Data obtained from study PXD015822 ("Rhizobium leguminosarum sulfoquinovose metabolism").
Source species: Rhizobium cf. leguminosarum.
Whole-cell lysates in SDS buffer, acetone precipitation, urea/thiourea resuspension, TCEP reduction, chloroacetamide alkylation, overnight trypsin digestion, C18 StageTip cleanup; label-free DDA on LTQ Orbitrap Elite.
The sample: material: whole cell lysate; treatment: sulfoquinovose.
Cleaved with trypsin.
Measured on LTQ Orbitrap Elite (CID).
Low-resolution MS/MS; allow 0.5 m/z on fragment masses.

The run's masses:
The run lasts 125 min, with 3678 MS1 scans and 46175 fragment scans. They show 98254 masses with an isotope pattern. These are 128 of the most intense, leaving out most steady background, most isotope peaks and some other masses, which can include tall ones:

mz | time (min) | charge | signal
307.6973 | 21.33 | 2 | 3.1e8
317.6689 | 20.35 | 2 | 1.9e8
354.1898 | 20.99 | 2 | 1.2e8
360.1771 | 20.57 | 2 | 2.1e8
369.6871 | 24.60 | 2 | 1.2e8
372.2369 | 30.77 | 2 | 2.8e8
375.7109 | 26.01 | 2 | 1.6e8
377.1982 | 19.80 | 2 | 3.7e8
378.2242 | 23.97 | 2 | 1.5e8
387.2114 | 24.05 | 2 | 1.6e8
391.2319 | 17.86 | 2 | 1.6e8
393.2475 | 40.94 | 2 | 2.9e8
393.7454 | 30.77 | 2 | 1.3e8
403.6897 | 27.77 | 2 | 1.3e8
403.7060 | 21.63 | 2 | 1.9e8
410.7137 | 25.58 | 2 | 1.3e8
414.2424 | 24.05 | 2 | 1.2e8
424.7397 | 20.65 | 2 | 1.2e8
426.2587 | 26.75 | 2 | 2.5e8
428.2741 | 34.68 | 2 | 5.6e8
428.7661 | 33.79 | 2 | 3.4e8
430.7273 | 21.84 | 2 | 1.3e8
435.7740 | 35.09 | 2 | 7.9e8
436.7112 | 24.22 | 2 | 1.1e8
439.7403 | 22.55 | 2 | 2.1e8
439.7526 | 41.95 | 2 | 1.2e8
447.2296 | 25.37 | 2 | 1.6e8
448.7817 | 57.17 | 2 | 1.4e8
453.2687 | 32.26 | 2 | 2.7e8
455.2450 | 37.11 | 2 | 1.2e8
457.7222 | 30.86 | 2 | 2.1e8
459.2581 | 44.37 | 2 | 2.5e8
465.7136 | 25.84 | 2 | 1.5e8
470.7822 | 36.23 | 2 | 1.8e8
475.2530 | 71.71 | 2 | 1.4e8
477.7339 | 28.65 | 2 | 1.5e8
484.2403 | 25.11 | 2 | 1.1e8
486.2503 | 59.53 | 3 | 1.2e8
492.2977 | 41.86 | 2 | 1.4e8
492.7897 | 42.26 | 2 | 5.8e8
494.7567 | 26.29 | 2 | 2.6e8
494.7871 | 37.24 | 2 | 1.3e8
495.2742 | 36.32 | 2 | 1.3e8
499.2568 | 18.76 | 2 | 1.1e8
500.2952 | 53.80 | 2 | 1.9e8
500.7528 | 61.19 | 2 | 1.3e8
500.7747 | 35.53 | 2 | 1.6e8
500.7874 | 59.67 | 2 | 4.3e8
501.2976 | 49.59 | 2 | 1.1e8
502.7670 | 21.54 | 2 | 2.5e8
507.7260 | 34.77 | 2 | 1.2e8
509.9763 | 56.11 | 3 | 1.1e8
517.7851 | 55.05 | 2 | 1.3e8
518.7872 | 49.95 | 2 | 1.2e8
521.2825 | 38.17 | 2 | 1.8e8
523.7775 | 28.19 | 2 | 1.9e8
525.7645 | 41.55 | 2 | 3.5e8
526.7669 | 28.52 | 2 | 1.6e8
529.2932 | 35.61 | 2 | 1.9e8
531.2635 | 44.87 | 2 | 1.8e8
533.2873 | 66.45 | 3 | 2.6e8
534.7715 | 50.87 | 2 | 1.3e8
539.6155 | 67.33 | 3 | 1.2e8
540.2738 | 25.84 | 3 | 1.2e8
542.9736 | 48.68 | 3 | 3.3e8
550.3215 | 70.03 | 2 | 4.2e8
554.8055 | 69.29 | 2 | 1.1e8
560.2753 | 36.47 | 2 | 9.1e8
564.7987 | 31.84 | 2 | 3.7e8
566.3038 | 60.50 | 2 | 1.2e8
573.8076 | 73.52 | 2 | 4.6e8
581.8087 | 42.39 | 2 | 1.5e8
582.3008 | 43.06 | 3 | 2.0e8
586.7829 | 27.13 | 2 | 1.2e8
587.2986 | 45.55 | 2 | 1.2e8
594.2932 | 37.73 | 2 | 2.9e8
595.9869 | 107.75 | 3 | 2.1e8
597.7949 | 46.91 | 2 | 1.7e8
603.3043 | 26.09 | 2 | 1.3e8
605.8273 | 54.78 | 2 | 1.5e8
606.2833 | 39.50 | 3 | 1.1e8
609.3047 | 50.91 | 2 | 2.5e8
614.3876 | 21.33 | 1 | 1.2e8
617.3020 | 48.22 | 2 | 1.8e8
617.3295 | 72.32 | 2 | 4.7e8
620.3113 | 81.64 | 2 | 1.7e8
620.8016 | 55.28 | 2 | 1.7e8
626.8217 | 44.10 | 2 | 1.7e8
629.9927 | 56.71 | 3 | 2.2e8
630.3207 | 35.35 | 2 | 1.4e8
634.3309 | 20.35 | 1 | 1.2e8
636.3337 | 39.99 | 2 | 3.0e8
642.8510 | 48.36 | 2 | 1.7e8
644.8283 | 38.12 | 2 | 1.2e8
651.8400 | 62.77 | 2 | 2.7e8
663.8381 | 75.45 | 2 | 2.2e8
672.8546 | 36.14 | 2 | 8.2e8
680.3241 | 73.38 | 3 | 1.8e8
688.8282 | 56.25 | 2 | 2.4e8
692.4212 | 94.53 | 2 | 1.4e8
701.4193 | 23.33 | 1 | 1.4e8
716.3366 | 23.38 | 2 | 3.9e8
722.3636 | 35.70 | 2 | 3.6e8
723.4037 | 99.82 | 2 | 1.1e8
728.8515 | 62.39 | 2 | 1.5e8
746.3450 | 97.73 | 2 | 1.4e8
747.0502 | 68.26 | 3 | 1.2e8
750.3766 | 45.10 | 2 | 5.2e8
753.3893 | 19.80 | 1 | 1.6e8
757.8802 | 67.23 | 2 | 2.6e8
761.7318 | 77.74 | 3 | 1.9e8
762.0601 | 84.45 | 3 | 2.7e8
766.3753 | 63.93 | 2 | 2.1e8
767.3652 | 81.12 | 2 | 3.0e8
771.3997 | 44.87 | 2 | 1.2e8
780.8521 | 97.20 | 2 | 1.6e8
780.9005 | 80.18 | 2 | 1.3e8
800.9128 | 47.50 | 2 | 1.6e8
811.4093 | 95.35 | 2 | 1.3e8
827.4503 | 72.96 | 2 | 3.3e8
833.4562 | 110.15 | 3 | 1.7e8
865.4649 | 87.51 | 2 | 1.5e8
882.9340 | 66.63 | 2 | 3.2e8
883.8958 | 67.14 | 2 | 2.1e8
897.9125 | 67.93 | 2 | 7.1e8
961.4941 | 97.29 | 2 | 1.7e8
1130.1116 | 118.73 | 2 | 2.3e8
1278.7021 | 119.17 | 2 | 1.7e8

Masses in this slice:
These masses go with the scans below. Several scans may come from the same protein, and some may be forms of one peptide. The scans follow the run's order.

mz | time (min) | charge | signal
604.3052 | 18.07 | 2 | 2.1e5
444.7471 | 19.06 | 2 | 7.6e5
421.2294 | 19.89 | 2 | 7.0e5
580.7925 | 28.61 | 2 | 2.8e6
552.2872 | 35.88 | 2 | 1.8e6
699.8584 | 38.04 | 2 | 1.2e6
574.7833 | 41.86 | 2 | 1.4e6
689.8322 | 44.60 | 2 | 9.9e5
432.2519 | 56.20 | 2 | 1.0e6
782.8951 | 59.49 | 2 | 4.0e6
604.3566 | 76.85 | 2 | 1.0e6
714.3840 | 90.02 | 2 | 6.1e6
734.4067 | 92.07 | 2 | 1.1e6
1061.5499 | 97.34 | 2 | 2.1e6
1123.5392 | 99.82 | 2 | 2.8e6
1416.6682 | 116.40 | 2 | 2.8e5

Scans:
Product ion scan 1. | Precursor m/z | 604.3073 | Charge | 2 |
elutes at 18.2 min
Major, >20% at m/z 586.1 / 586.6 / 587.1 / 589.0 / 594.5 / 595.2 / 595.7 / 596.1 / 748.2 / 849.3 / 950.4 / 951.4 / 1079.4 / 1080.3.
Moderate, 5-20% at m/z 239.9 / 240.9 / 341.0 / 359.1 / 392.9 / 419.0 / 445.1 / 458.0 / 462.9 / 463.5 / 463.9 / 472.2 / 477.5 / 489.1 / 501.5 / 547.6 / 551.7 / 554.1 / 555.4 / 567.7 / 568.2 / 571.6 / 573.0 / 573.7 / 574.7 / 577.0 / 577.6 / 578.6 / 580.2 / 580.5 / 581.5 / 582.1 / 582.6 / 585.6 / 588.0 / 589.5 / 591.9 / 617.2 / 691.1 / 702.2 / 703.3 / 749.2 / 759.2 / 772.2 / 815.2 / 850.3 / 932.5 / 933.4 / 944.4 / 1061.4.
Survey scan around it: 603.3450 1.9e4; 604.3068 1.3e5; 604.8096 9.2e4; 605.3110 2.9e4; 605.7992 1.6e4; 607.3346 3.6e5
Top hit: KETTGSGQIMR
Confidence: 95%
Protein: HAMP domain-containing protein (HLI17_03815, A0A7Y2R175, Rhizobium laguerreae)
Identified fragments:
595.2,prec-18^2+
950.4,y9
586.1,b6-18
1079.4,y10
951.4,y9 isotope
748.2,y7
849.3,y8
1080.3,y10 isotope
691.1,y6
239.9,b2-18
359.1,b3
850.3,y8 isotope
749.2,y7 isotope
933.4,y9-17
772.2,b8-17
341.0,b3-18
419.0,y3
1061.4,y10-18
489.1,a5

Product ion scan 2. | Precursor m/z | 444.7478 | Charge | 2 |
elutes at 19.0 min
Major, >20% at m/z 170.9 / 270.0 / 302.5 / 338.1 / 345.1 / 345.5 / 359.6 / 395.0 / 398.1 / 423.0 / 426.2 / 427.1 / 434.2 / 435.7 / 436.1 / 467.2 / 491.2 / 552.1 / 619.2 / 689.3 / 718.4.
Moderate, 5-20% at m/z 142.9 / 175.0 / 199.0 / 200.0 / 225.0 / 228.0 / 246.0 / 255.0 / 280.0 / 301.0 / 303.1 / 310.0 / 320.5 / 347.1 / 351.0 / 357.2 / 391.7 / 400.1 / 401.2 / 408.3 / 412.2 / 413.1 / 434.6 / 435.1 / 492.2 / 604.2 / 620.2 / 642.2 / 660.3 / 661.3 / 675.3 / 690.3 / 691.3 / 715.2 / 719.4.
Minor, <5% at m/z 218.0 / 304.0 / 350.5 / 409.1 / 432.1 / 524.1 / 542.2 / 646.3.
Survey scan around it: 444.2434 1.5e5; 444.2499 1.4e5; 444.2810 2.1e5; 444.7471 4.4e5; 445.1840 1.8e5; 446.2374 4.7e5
Top hit: GIVQGSTAR
Confidence: 99%
Protein: HAMP domain-containing protein (HLI17_03815, A0A7Y2R175, Rhizobium laguerreae)
Identified fragments:
359.6,y7^2+
491.2,y5
619.2,y6
435.7,prec-18^2+
270.0,b3
718.4,y7
170.9,b2
434.2,y4
398.1,b4
228.0,y2-18
347.1,y3
246.0,y2 or y5^2+
492.2,y5 isotope
620.2,y6 isotope
175.0,y1
719.4,y7 isotope
524.1,b6-18
542.2,b6

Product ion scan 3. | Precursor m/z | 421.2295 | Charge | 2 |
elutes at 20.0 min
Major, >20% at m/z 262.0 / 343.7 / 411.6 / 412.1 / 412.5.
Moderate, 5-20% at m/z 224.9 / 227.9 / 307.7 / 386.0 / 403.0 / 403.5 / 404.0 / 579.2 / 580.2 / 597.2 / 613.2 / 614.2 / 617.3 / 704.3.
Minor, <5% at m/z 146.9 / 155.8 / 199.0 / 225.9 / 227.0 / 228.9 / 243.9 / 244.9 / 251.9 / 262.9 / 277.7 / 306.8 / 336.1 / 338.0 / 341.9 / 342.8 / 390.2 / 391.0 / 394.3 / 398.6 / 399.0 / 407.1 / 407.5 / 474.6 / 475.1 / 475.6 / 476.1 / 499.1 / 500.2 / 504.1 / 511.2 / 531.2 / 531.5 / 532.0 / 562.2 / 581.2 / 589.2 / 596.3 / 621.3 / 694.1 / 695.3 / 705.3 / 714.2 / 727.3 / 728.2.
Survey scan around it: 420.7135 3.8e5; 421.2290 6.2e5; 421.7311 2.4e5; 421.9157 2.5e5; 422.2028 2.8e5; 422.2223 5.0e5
Top hit: HSLIESR
Confidence: 90%
Protein: HAMP domain-containing protein (HLI17_03815, A0A7Y2R175, Rhizobium laguerreae)
Identified fragments:
412.1,prec-18^2+
343.7,y6-18^2+
262.0,y2
704.3,y6
580.2,b5
617.3,y5
224.9,b2
562.2,b5-18
705.3,y6 isotope
338.0,b3
504.1,y4
391.0,y3
581.2,b5 isotope

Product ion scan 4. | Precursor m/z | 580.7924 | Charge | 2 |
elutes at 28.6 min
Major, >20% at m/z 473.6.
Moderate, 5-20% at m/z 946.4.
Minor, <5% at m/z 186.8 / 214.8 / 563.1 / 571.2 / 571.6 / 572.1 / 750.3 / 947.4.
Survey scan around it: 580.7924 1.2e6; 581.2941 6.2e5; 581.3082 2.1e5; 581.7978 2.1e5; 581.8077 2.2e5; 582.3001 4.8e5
Top hit: DVPVDNSSLSK
Confidence: 60%
Protein: Glutamate synthase [NADPH] large chain (gltB, A0A7Y2W3V0, Rhizobium laguerreae), if the peptide is right
Identified fragments:
473.6,y9^2+
946.4,y9
947.4,y9 isotope
571.6,prec-18^2+
750.3,y7

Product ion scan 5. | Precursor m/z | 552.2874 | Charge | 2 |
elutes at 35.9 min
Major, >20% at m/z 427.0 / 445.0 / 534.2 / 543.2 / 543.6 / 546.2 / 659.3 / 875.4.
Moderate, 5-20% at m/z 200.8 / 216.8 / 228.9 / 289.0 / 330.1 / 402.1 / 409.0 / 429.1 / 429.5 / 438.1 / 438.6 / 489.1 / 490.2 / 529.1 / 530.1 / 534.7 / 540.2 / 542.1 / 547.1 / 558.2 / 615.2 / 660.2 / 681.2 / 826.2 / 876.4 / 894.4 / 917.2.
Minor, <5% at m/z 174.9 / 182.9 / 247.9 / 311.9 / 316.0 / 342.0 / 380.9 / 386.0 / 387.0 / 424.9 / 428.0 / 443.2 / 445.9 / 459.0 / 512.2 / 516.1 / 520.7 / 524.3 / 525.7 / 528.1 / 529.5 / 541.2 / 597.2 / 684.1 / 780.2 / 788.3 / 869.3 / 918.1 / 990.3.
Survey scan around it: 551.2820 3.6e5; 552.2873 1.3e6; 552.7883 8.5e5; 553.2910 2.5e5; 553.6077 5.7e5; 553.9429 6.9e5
Top hit: LDSEIGSLNR
Confidence: 99%
Protein: HAMP domain-containing protein (HLI17_03815, A0A7Y2R175, Rhizobium laguerreae)
Identified fragments:
546.2,y5
543.2,prec-18^2+
659.3,y6
875.4,y8
445.0,b4
427.0,b4-18
540.2,b5-18
489.1,y4
660.2,y6 isotope
228.9,b2
876.4,y8 isotope
547.1,y5 isotope
438.1,y8^2+
402.1,y3
558.2,b5
289.0,y2
429.1,y8-18^2+
529.1,y5-17
615.2,b6
330.1,y6^2+
528.1,y5-18
541.2,b5-18 isotope
684.1,b7-18
990.3,y9
445.9,b4 isotope
316.0,b3
788.3,y7
428.0,b4-18 isotope
174.9,y1
597.2,b6-18

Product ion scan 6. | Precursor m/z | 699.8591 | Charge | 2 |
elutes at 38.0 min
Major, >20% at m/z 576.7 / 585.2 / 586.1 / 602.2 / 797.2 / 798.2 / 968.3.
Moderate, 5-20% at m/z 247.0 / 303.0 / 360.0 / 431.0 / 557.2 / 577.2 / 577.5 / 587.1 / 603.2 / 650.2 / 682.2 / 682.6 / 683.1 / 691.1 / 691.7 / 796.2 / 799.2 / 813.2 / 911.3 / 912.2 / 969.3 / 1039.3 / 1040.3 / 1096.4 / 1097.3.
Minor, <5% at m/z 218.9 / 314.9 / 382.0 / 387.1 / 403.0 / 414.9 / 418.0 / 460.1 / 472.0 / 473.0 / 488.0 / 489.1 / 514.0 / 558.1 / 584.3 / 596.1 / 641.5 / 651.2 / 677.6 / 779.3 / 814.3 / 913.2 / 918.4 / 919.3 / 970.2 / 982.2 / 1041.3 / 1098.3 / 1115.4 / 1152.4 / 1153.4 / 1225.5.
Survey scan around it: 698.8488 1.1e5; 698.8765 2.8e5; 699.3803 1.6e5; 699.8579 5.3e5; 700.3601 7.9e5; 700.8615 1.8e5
Top hit: VFIAGNPNPADQR
Confidence: 99%
Protein: HAMP domain-containing protein (HLI17_03815, A0A7Y2R175, Rhizobium laguerreae)
Identified fragments:
797.2,y7
798.2,y7 isotope
585.2,b6-17
576.7,y11^2+
968.3,y9
602.2,b6
1039.3,y10
911.3,y8
682.2,b7-17 or y6-18
1096.4,b11
969.3,y9 isotope
360.0,b3
303.0,y2
912.2,y8 isotope
603.2,b6 isotope
1040.3,y10 isotope
813.2,b8
247.0,b2
431.0,b4
1097.3,b11 isotope
650.2,y12^2+
796.2,b8-17
418.0,y3
488.0,b5
1152.4,y11
814.3,b8 isotope
460.1,a5
1153.4,y11 isotope
779.3,y7-18
489.1,y4
472.0,y4-17
403.0,a4

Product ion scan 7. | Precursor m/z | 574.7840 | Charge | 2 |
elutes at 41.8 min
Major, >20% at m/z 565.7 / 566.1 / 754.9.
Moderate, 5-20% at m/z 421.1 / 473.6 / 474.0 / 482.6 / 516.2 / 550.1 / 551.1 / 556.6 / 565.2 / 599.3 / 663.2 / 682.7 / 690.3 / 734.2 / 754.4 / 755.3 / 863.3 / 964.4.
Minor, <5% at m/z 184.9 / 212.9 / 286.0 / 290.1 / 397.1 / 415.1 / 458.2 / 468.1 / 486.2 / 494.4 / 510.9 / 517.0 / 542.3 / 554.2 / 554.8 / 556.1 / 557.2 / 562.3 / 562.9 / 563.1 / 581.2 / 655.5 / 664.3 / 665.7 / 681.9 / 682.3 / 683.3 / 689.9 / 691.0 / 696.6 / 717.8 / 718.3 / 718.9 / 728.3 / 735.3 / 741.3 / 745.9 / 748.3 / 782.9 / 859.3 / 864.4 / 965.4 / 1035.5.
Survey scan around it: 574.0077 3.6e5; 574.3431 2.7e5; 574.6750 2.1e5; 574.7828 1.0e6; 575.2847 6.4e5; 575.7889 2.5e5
Top hit: LATEALEMDR
Confidence: 99%
Protein: HAMP domain-containing protein (HLI17_03815, A0A7Y2R175, Rhizobium laguerreae)
Identified fragments:
565.7,prec-18^2+
550.1,y4
482.6,y8^2+
964.4,y8
663.2,y5
734.2,y6
421.1,y3
473.6,y8-18^2+
863.3,y7
599.3,b6
551.1,y4 isotope
468.1,b5-18
486.2,b5
965.4,y8 isotope
728.3,b7
397.1,b4-18
581.2,b6-18
664.3,y5 isotope
415.1,b4
290.1,y2
286.0,b3
859.3,b8
735.3,y6 isotope
864.4,y7 isotope

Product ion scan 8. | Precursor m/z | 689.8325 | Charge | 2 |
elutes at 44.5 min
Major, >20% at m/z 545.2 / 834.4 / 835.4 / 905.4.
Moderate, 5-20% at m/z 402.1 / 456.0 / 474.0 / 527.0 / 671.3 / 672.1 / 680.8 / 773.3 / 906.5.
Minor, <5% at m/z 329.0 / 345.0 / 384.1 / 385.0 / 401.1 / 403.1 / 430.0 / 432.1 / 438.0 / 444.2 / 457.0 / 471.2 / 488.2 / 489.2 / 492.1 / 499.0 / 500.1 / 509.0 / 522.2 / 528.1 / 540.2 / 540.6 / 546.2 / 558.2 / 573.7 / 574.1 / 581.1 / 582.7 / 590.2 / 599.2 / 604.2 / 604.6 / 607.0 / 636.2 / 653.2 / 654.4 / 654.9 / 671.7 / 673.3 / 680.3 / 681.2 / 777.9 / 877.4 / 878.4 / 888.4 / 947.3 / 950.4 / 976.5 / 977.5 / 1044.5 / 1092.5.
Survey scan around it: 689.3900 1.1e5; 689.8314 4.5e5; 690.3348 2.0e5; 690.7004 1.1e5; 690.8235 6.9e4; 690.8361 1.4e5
Top hit: ATDDAAPTGFSGLR
Confidence: 99%
Protein: HAMP domain-containing protein (HLI17_03815, A0A7Y2R175, Rhizobium laguerreae)
Identified fragments:
834.4,y8
835.4,y8 isotope
545.2,b6
905.4,y9
527.0,b6-18
456.0,b5-18
906.5,y9 isotope
474.0,b5
432.1,y4
976.5,y10
457.0,b5-18 isotope
636.2,y6
888.4,y9-17
385.0,b4-18
977.5,y10 isotope
947.3,b10
528.1,b6-18 isotope

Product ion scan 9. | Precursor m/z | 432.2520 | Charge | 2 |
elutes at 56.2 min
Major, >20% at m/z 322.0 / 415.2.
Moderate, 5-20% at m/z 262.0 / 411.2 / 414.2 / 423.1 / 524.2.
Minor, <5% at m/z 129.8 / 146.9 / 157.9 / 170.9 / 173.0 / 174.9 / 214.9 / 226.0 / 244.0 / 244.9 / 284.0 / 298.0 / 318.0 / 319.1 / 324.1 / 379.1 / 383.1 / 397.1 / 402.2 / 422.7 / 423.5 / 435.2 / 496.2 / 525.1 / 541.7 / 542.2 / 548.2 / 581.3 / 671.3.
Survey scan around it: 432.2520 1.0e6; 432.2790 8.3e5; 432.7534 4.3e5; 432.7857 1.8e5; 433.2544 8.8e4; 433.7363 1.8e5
Top hit: ESVLIFR
Confidence: 95%
Protein: HAMP domain-containing protein (HLI17_03815, A0A7Y2R175, Rhizobium laguerreae)
Identified fragments:
322.0,y2
524.2,b5-18
411.2,b4-18
423.1,prec-18^2+
435.2,y3
174.9,y1
548.2,y4
525.1,b5-18 isotope

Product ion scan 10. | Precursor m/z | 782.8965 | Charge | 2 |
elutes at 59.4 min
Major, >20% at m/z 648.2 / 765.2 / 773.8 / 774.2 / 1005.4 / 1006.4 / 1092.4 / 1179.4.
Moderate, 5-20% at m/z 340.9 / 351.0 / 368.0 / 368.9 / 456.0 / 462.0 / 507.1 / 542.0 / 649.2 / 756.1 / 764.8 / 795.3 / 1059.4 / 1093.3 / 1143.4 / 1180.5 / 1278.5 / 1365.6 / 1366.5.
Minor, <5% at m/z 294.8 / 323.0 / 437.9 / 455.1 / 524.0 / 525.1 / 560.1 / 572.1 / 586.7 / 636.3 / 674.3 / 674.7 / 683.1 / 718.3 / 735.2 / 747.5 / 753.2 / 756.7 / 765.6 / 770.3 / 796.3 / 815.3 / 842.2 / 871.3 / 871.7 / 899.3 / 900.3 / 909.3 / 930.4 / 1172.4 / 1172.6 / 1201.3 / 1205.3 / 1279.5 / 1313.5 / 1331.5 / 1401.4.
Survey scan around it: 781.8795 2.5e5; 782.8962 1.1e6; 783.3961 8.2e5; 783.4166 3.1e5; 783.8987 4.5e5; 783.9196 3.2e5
Top hit: QASVSSPLFGEDISK
Confidence: 99%
Protein: Glutamate synthase [NADPH] large chain (gltB, A0A7Y2W3V0, Rhizobium laguerreae)
Identified fragments:
773.8,prec-18^2+
1005.4,y9
1179.4,y11
1006.4,y9 isotope
1092.4,y10
648.2,y6
1180.5,y11 isotope
1365.6,y13
1093.3,y10 isotope
1366.5,y13 isotope
795.3,y7
542.0,b6-18
368.0,b4-18
456.0,b5-17
462.0,y4
649.2,y6 isotope
1278.5,y12
1279.5,y12 isotope
900.3,b9-17
796.3,y7 isotope
899.3,b9-18
1201.3,b12-17
1331.5,b13
455.1,b5-18
753.2,b8-17
560.1,b6
1313.5,b13-18
770.3,b8

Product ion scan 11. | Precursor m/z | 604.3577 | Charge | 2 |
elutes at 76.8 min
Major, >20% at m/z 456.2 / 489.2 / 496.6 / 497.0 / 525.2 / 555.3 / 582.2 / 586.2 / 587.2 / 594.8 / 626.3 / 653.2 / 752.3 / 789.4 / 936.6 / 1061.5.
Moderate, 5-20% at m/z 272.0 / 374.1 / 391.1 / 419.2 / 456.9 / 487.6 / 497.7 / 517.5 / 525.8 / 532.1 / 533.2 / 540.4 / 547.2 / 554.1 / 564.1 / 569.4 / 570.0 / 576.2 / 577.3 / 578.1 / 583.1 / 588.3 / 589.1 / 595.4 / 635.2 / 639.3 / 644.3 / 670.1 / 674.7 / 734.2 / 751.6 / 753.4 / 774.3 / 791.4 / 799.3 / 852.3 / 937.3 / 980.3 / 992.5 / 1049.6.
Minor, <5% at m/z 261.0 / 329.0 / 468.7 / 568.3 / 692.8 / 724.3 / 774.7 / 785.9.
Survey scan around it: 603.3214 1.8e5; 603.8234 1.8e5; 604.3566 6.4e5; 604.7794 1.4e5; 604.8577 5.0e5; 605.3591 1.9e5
Top hit: SAIFYAVPIVK
Confidence: 99%
Protein: HAMP domain-containing protein (HLI17_03815, A0A7Y2R175, Rhizobium laguerreae)
Identified fragments:
456.2,y4
789.4,y7
936.6,y8
752.3,b7
626.3,y6
525.2,y9^2+
555.3,y5
653.2,b6
582.2,b5
1061.5,b10
419.2,b4
734.2,b7-18
595.4,prec-18^2+
272.0,b3
635.2,b6-18
753.4,b7 isotope
564.1,b5-18
391.1,a4
583.1,b5 isotope
1049.6,y9
468.7,y8^2+
724.3,a7

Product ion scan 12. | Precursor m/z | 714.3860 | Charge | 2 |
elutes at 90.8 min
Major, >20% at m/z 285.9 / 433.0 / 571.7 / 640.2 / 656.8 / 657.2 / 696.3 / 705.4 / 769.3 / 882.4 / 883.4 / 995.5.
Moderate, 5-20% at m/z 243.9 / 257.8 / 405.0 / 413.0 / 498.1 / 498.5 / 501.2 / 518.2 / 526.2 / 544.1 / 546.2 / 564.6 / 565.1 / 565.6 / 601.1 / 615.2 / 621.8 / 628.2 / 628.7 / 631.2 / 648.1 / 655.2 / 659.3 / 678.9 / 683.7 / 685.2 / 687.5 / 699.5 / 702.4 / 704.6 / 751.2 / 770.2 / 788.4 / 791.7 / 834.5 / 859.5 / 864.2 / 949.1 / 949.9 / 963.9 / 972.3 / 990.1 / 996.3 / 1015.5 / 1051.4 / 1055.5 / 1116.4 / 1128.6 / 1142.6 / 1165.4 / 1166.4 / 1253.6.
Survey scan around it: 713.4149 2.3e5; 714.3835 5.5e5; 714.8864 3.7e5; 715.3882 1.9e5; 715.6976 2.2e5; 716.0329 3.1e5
Top hit: DGLFILENLTHR
Confidence: 99%
Protein: Glutamate synthase [NADPH] large chain (gltB, A0A7Y2W3V0, Rhizobium laguerreae)
Identified fragments:
882.4,y7
769.3,y6
705.4,prec-18^2+
571.7,y9^2+
656.8,y11^2+
995.5,y8
640.2,y5
433.0,b4
883.4,y7 isotope
285.9,b3
546.2,b5
1142.6,y9
498.1,y8^2+
413.0,y3
518.2,a5
1015.5,b9
628.2,y10^2+
1253.6,b11
996.3,y8 isotope
751.2,y6-18
405.0,a4
526.2,y4
659.3,b6
1116.4,b10
788.4,b7
631.2,a6

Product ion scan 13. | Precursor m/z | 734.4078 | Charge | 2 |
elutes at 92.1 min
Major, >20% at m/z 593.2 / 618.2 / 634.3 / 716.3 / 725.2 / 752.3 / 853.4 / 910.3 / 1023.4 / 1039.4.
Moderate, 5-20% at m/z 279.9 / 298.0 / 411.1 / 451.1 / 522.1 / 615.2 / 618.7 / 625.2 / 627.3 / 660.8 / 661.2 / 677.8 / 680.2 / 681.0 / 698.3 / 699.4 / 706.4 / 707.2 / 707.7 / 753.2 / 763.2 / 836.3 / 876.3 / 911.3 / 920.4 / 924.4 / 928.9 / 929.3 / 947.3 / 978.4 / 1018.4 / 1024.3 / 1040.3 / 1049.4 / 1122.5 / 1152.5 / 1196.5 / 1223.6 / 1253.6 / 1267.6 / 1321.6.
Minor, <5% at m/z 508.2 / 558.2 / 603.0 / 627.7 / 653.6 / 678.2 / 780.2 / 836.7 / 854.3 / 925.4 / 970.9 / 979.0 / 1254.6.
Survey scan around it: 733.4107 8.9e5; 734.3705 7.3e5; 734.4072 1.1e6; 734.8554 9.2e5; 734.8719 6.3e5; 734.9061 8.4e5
Top hit: LTTLDATPFTFIK
Confidence: 99%
Protein: HAMP domain-containing protein (HLI17_03815, A0A7Y2R175, Rhizobium laguerreae)
Identified fragments:
716.3,b7
1039.4,y9
752.3,y6
853.4,y7
725.2,prec-18^2+
924.4,y8
1253.6,y11
753.2,y6 isotope
1040.3,y9 isotope
627.3,y11^2+
698.3,b7-18
1152.5,y10
615.2,b6
298.0,b3-18
1321.6,b12
411.1,b4-18
677.8,y12^2+
836.3,y7-17
925.4,y8 isotope
508.2,y4
854.3,y7 isotope
1254.6,y11 isotope

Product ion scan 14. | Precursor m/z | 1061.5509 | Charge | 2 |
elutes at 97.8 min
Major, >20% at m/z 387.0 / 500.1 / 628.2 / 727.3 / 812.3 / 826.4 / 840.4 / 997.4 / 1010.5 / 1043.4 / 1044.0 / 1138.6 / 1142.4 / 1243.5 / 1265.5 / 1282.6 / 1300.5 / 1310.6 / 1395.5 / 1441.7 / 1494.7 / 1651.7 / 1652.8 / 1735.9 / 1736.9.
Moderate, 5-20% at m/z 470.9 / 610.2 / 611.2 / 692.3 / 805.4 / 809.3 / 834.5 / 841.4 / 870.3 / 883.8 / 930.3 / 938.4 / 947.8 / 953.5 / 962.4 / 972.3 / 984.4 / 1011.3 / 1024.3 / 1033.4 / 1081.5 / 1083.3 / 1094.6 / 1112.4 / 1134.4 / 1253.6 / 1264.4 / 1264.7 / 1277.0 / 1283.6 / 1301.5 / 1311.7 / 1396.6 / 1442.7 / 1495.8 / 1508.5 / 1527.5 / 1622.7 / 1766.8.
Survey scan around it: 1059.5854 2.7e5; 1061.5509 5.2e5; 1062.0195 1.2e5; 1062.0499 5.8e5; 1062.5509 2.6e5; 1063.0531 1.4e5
Top hit: GAVGADPLMGDGAGILVQIPDR
Confidence: 99%
Protein: Glutamate synthase [NADPH] large chain (gltB, A0A7Y2W3V0, Rhizobium laguerreae)
Identified fragments:
1310.6,y13
1651.7,y16
1735.9,b19
840.4,y7
1138.6,y11
727.3,y6
812.3,b9
1282.6,b15
826.4,y16^2+
628.2,y5
387.0,y3
1395.5,b16
1494.7,b17
1010.5,y9
1736.9,b19 isotope
500.1,y4
997.4,y20^2+
1441.7,y14
1652.8,y16 isotope
1112.4,b13
1311.7,y13 isotope
1253.6,y12
953.5,y8
1081.5,y10
984.4,b11
883.8,y17^2+
1766.8,y17
1622.7,b18
1442.7,y14 isotope
611.2,y5-17
1033.4,y21^2+
1396.6,b16 isotope
1283.6,b15 isotope
1495.8,b17 isotope
841.4,y7 isotope
610.2,y5-18

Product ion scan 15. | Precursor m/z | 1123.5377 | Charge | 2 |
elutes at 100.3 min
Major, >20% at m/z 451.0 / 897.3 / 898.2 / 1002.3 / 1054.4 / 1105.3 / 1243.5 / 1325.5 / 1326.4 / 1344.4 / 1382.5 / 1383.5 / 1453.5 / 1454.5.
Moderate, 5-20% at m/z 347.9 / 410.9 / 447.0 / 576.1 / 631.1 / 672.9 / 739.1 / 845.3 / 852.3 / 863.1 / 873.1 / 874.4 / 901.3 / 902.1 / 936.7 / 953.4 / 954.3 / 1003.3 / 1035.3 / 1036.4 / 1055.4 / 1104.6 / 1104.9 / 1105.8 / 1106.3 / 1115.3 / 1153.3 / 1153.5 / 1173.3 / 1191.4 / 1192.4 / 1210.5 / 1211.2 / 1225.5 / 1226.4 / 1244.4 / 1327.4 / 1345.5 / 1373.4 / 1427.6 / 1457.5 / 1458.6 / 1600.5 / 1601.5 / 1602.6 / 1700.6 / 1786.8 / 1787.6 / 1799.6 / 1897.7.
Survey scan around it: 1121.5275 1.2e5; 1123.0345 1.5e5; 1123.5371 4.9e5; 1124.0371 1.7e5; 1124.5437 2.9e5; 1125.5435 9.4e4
Top hit: GDMLQ[Deamidated]DQLTQLENQANSIAR
Confidence: 60%
Other candidates: GDMLQDQ[Deamidated]LTQLENQANSIAR (25%)
These differ only in where the modification sits.
Protein: HAMP domain-containing protein (HLI17_03815, A0A7Y2R175, Rhizobium laguerreae)
Identified fragments (first sequence):
1002.3,y9
1344.4,y12
1243.5,y11
1345.5,y12 isotope
873.1,y8
902.1,b8
672.9,y12^2+
1115.3,y10
1373.4,b12
1225.5,y11-18
1457.5,y13
631.1,y6
1700.6,y15

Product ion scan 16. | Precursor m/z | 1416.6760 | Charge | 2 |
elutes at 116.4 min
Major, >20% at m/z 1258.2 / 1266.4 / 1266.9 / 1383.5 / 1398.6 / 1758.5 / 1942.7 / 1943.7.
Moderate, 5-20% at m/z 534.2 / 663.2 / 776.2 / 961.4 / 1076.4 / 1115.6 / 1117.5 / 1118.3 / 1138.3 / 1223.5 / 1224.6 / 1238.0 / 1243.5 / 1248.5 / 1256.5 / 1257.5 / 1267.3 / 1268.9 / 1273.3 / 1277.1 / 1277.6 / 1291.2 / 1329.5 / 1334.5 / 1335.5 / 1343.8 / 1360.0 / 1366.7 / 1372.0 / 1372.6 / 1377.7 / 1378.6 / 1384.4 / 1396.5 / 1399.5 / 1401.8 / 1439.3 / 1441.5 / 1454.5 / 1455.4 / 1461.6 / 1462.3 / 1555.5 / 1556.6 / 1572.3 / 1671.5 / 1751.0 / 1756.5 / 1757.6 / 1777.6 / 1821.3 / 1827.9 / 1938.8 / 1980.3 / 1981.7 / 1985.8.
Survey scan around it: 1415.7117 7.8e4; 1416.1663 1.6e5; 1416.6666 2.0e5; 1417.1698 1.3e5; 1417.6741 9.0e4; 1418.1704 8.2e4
Top hit: LWPISYEGQSDTAC[Carbamidomethyl]FDNALEFLVR picked at isotope +1
Confidence: 55%
Other candidates: LWPISYEGQ[Deamidated]SDTAC[Carbamidomethyl]FDNALEFLVR (40%)
A deamidated peptide is hard to tell from a heavier isotope of the unmodified one.
Protein: Glutamate synthase [NADPH] large chain (gltB, A0A7Y2W3V0, Rhizobium laguerreae)
Identified fragments (first sequence):
1266.9,y22^2+
1383.5,y11
1942.7,y17
1258.2,b11-18
1758.5,y15 isotope
1384.4,y11 isotope
1757.6,y15
961.4,y8
1555.5,y13
1377.7,b12
1455.4,y12 isotope
1248.5,a11
1454.5,y12
1223.5,y10
534.2,y4
1076.4,y9
663.2,y5
1224.6,y10 isotope
776.2,y6
1366.7,y11-17

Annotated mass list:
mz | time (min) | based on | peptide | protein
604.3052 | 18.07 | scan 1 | KETTGSGQIMR | HAMP domain-containing protein (A0A7Y2R175)
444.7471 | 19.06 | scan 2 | GIVQGSTAR | HAMP domain-containing protein (A0A7Y2R175)
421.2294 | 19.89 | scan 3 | HSLIESR | HAMP domain-containing protein (A0A7Y2R175)
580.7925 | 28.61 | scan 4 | DVPVDNSSLSK (uncertain) | gltB, if the peptide is right
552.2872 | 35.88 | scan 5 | LDSEIGSLNR | HAMP domain-containing protein (A0A7Y2R175)
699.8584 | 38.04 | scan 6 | VFIAGNPNPADQR | HAMP domain-containing protein (A0A7Y2R175)
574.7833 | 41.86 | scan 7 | LATEALEMDR | HAMP domain-containing protein (A0A7Y2R175)
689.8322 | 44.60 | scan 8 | ATDDAAPTGFSGLR | HAMP domain-containing protein (A0A7Y2R175)
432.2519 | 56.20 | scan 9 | ESVLIFR | HAMP domain-containing protein (A0A7Y2R175)
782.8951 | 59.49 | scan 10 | QASVSSPLFGEDISK | gltB
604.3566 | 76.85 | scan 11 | SAIFYAVPIVK | HAMP domain-containing protein (A0A7Y2R175)
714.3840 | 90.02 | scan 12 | DGLFILENLTHR | gltB
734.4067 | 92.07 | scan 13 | LTTLDATPFTFIK | HAMP domain-containing protein (A0A7Y2R175)
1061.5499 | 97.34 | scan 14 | GAVGADPLMGDGAGILVQIPDR | gltB
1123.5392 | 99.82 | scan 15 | GDMLQ[Deamidated]DQLTQLENQANSIAR (site uncertain) | HAMP domain-containing protein (A0A7Y2R175)
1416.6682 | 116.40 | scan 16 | LWPISYEGQSDTAC[Carbamidomethyl]FDNALEFLVR picked at isotope +1 (uncertain) | gltB

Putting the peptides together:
- Scans 1, 2, 3, 5, 6, 7, 8, 9, 11, 13 and 15: 11 peptides of HAMP domain-containing protein (HLI17_03815, A0A7Y2R175, Rhizobium laguerreae). These scans cover residues 48-74, 106-118, 201-214, 222-232, 256-264, 283-295, 392-401, 417-423, 571-581 and 737-746 of its 771 residues.
- Scans 10, 12, 14 and 16: 4 peptides of Glutamate synthase [NADPH] large chain (gltB, A0A7Y2W3V0, Rhizobium laguerreae). These scans cover residues 65-98 and 299-337 of its 1573 residues. Scan 4 may belong here too.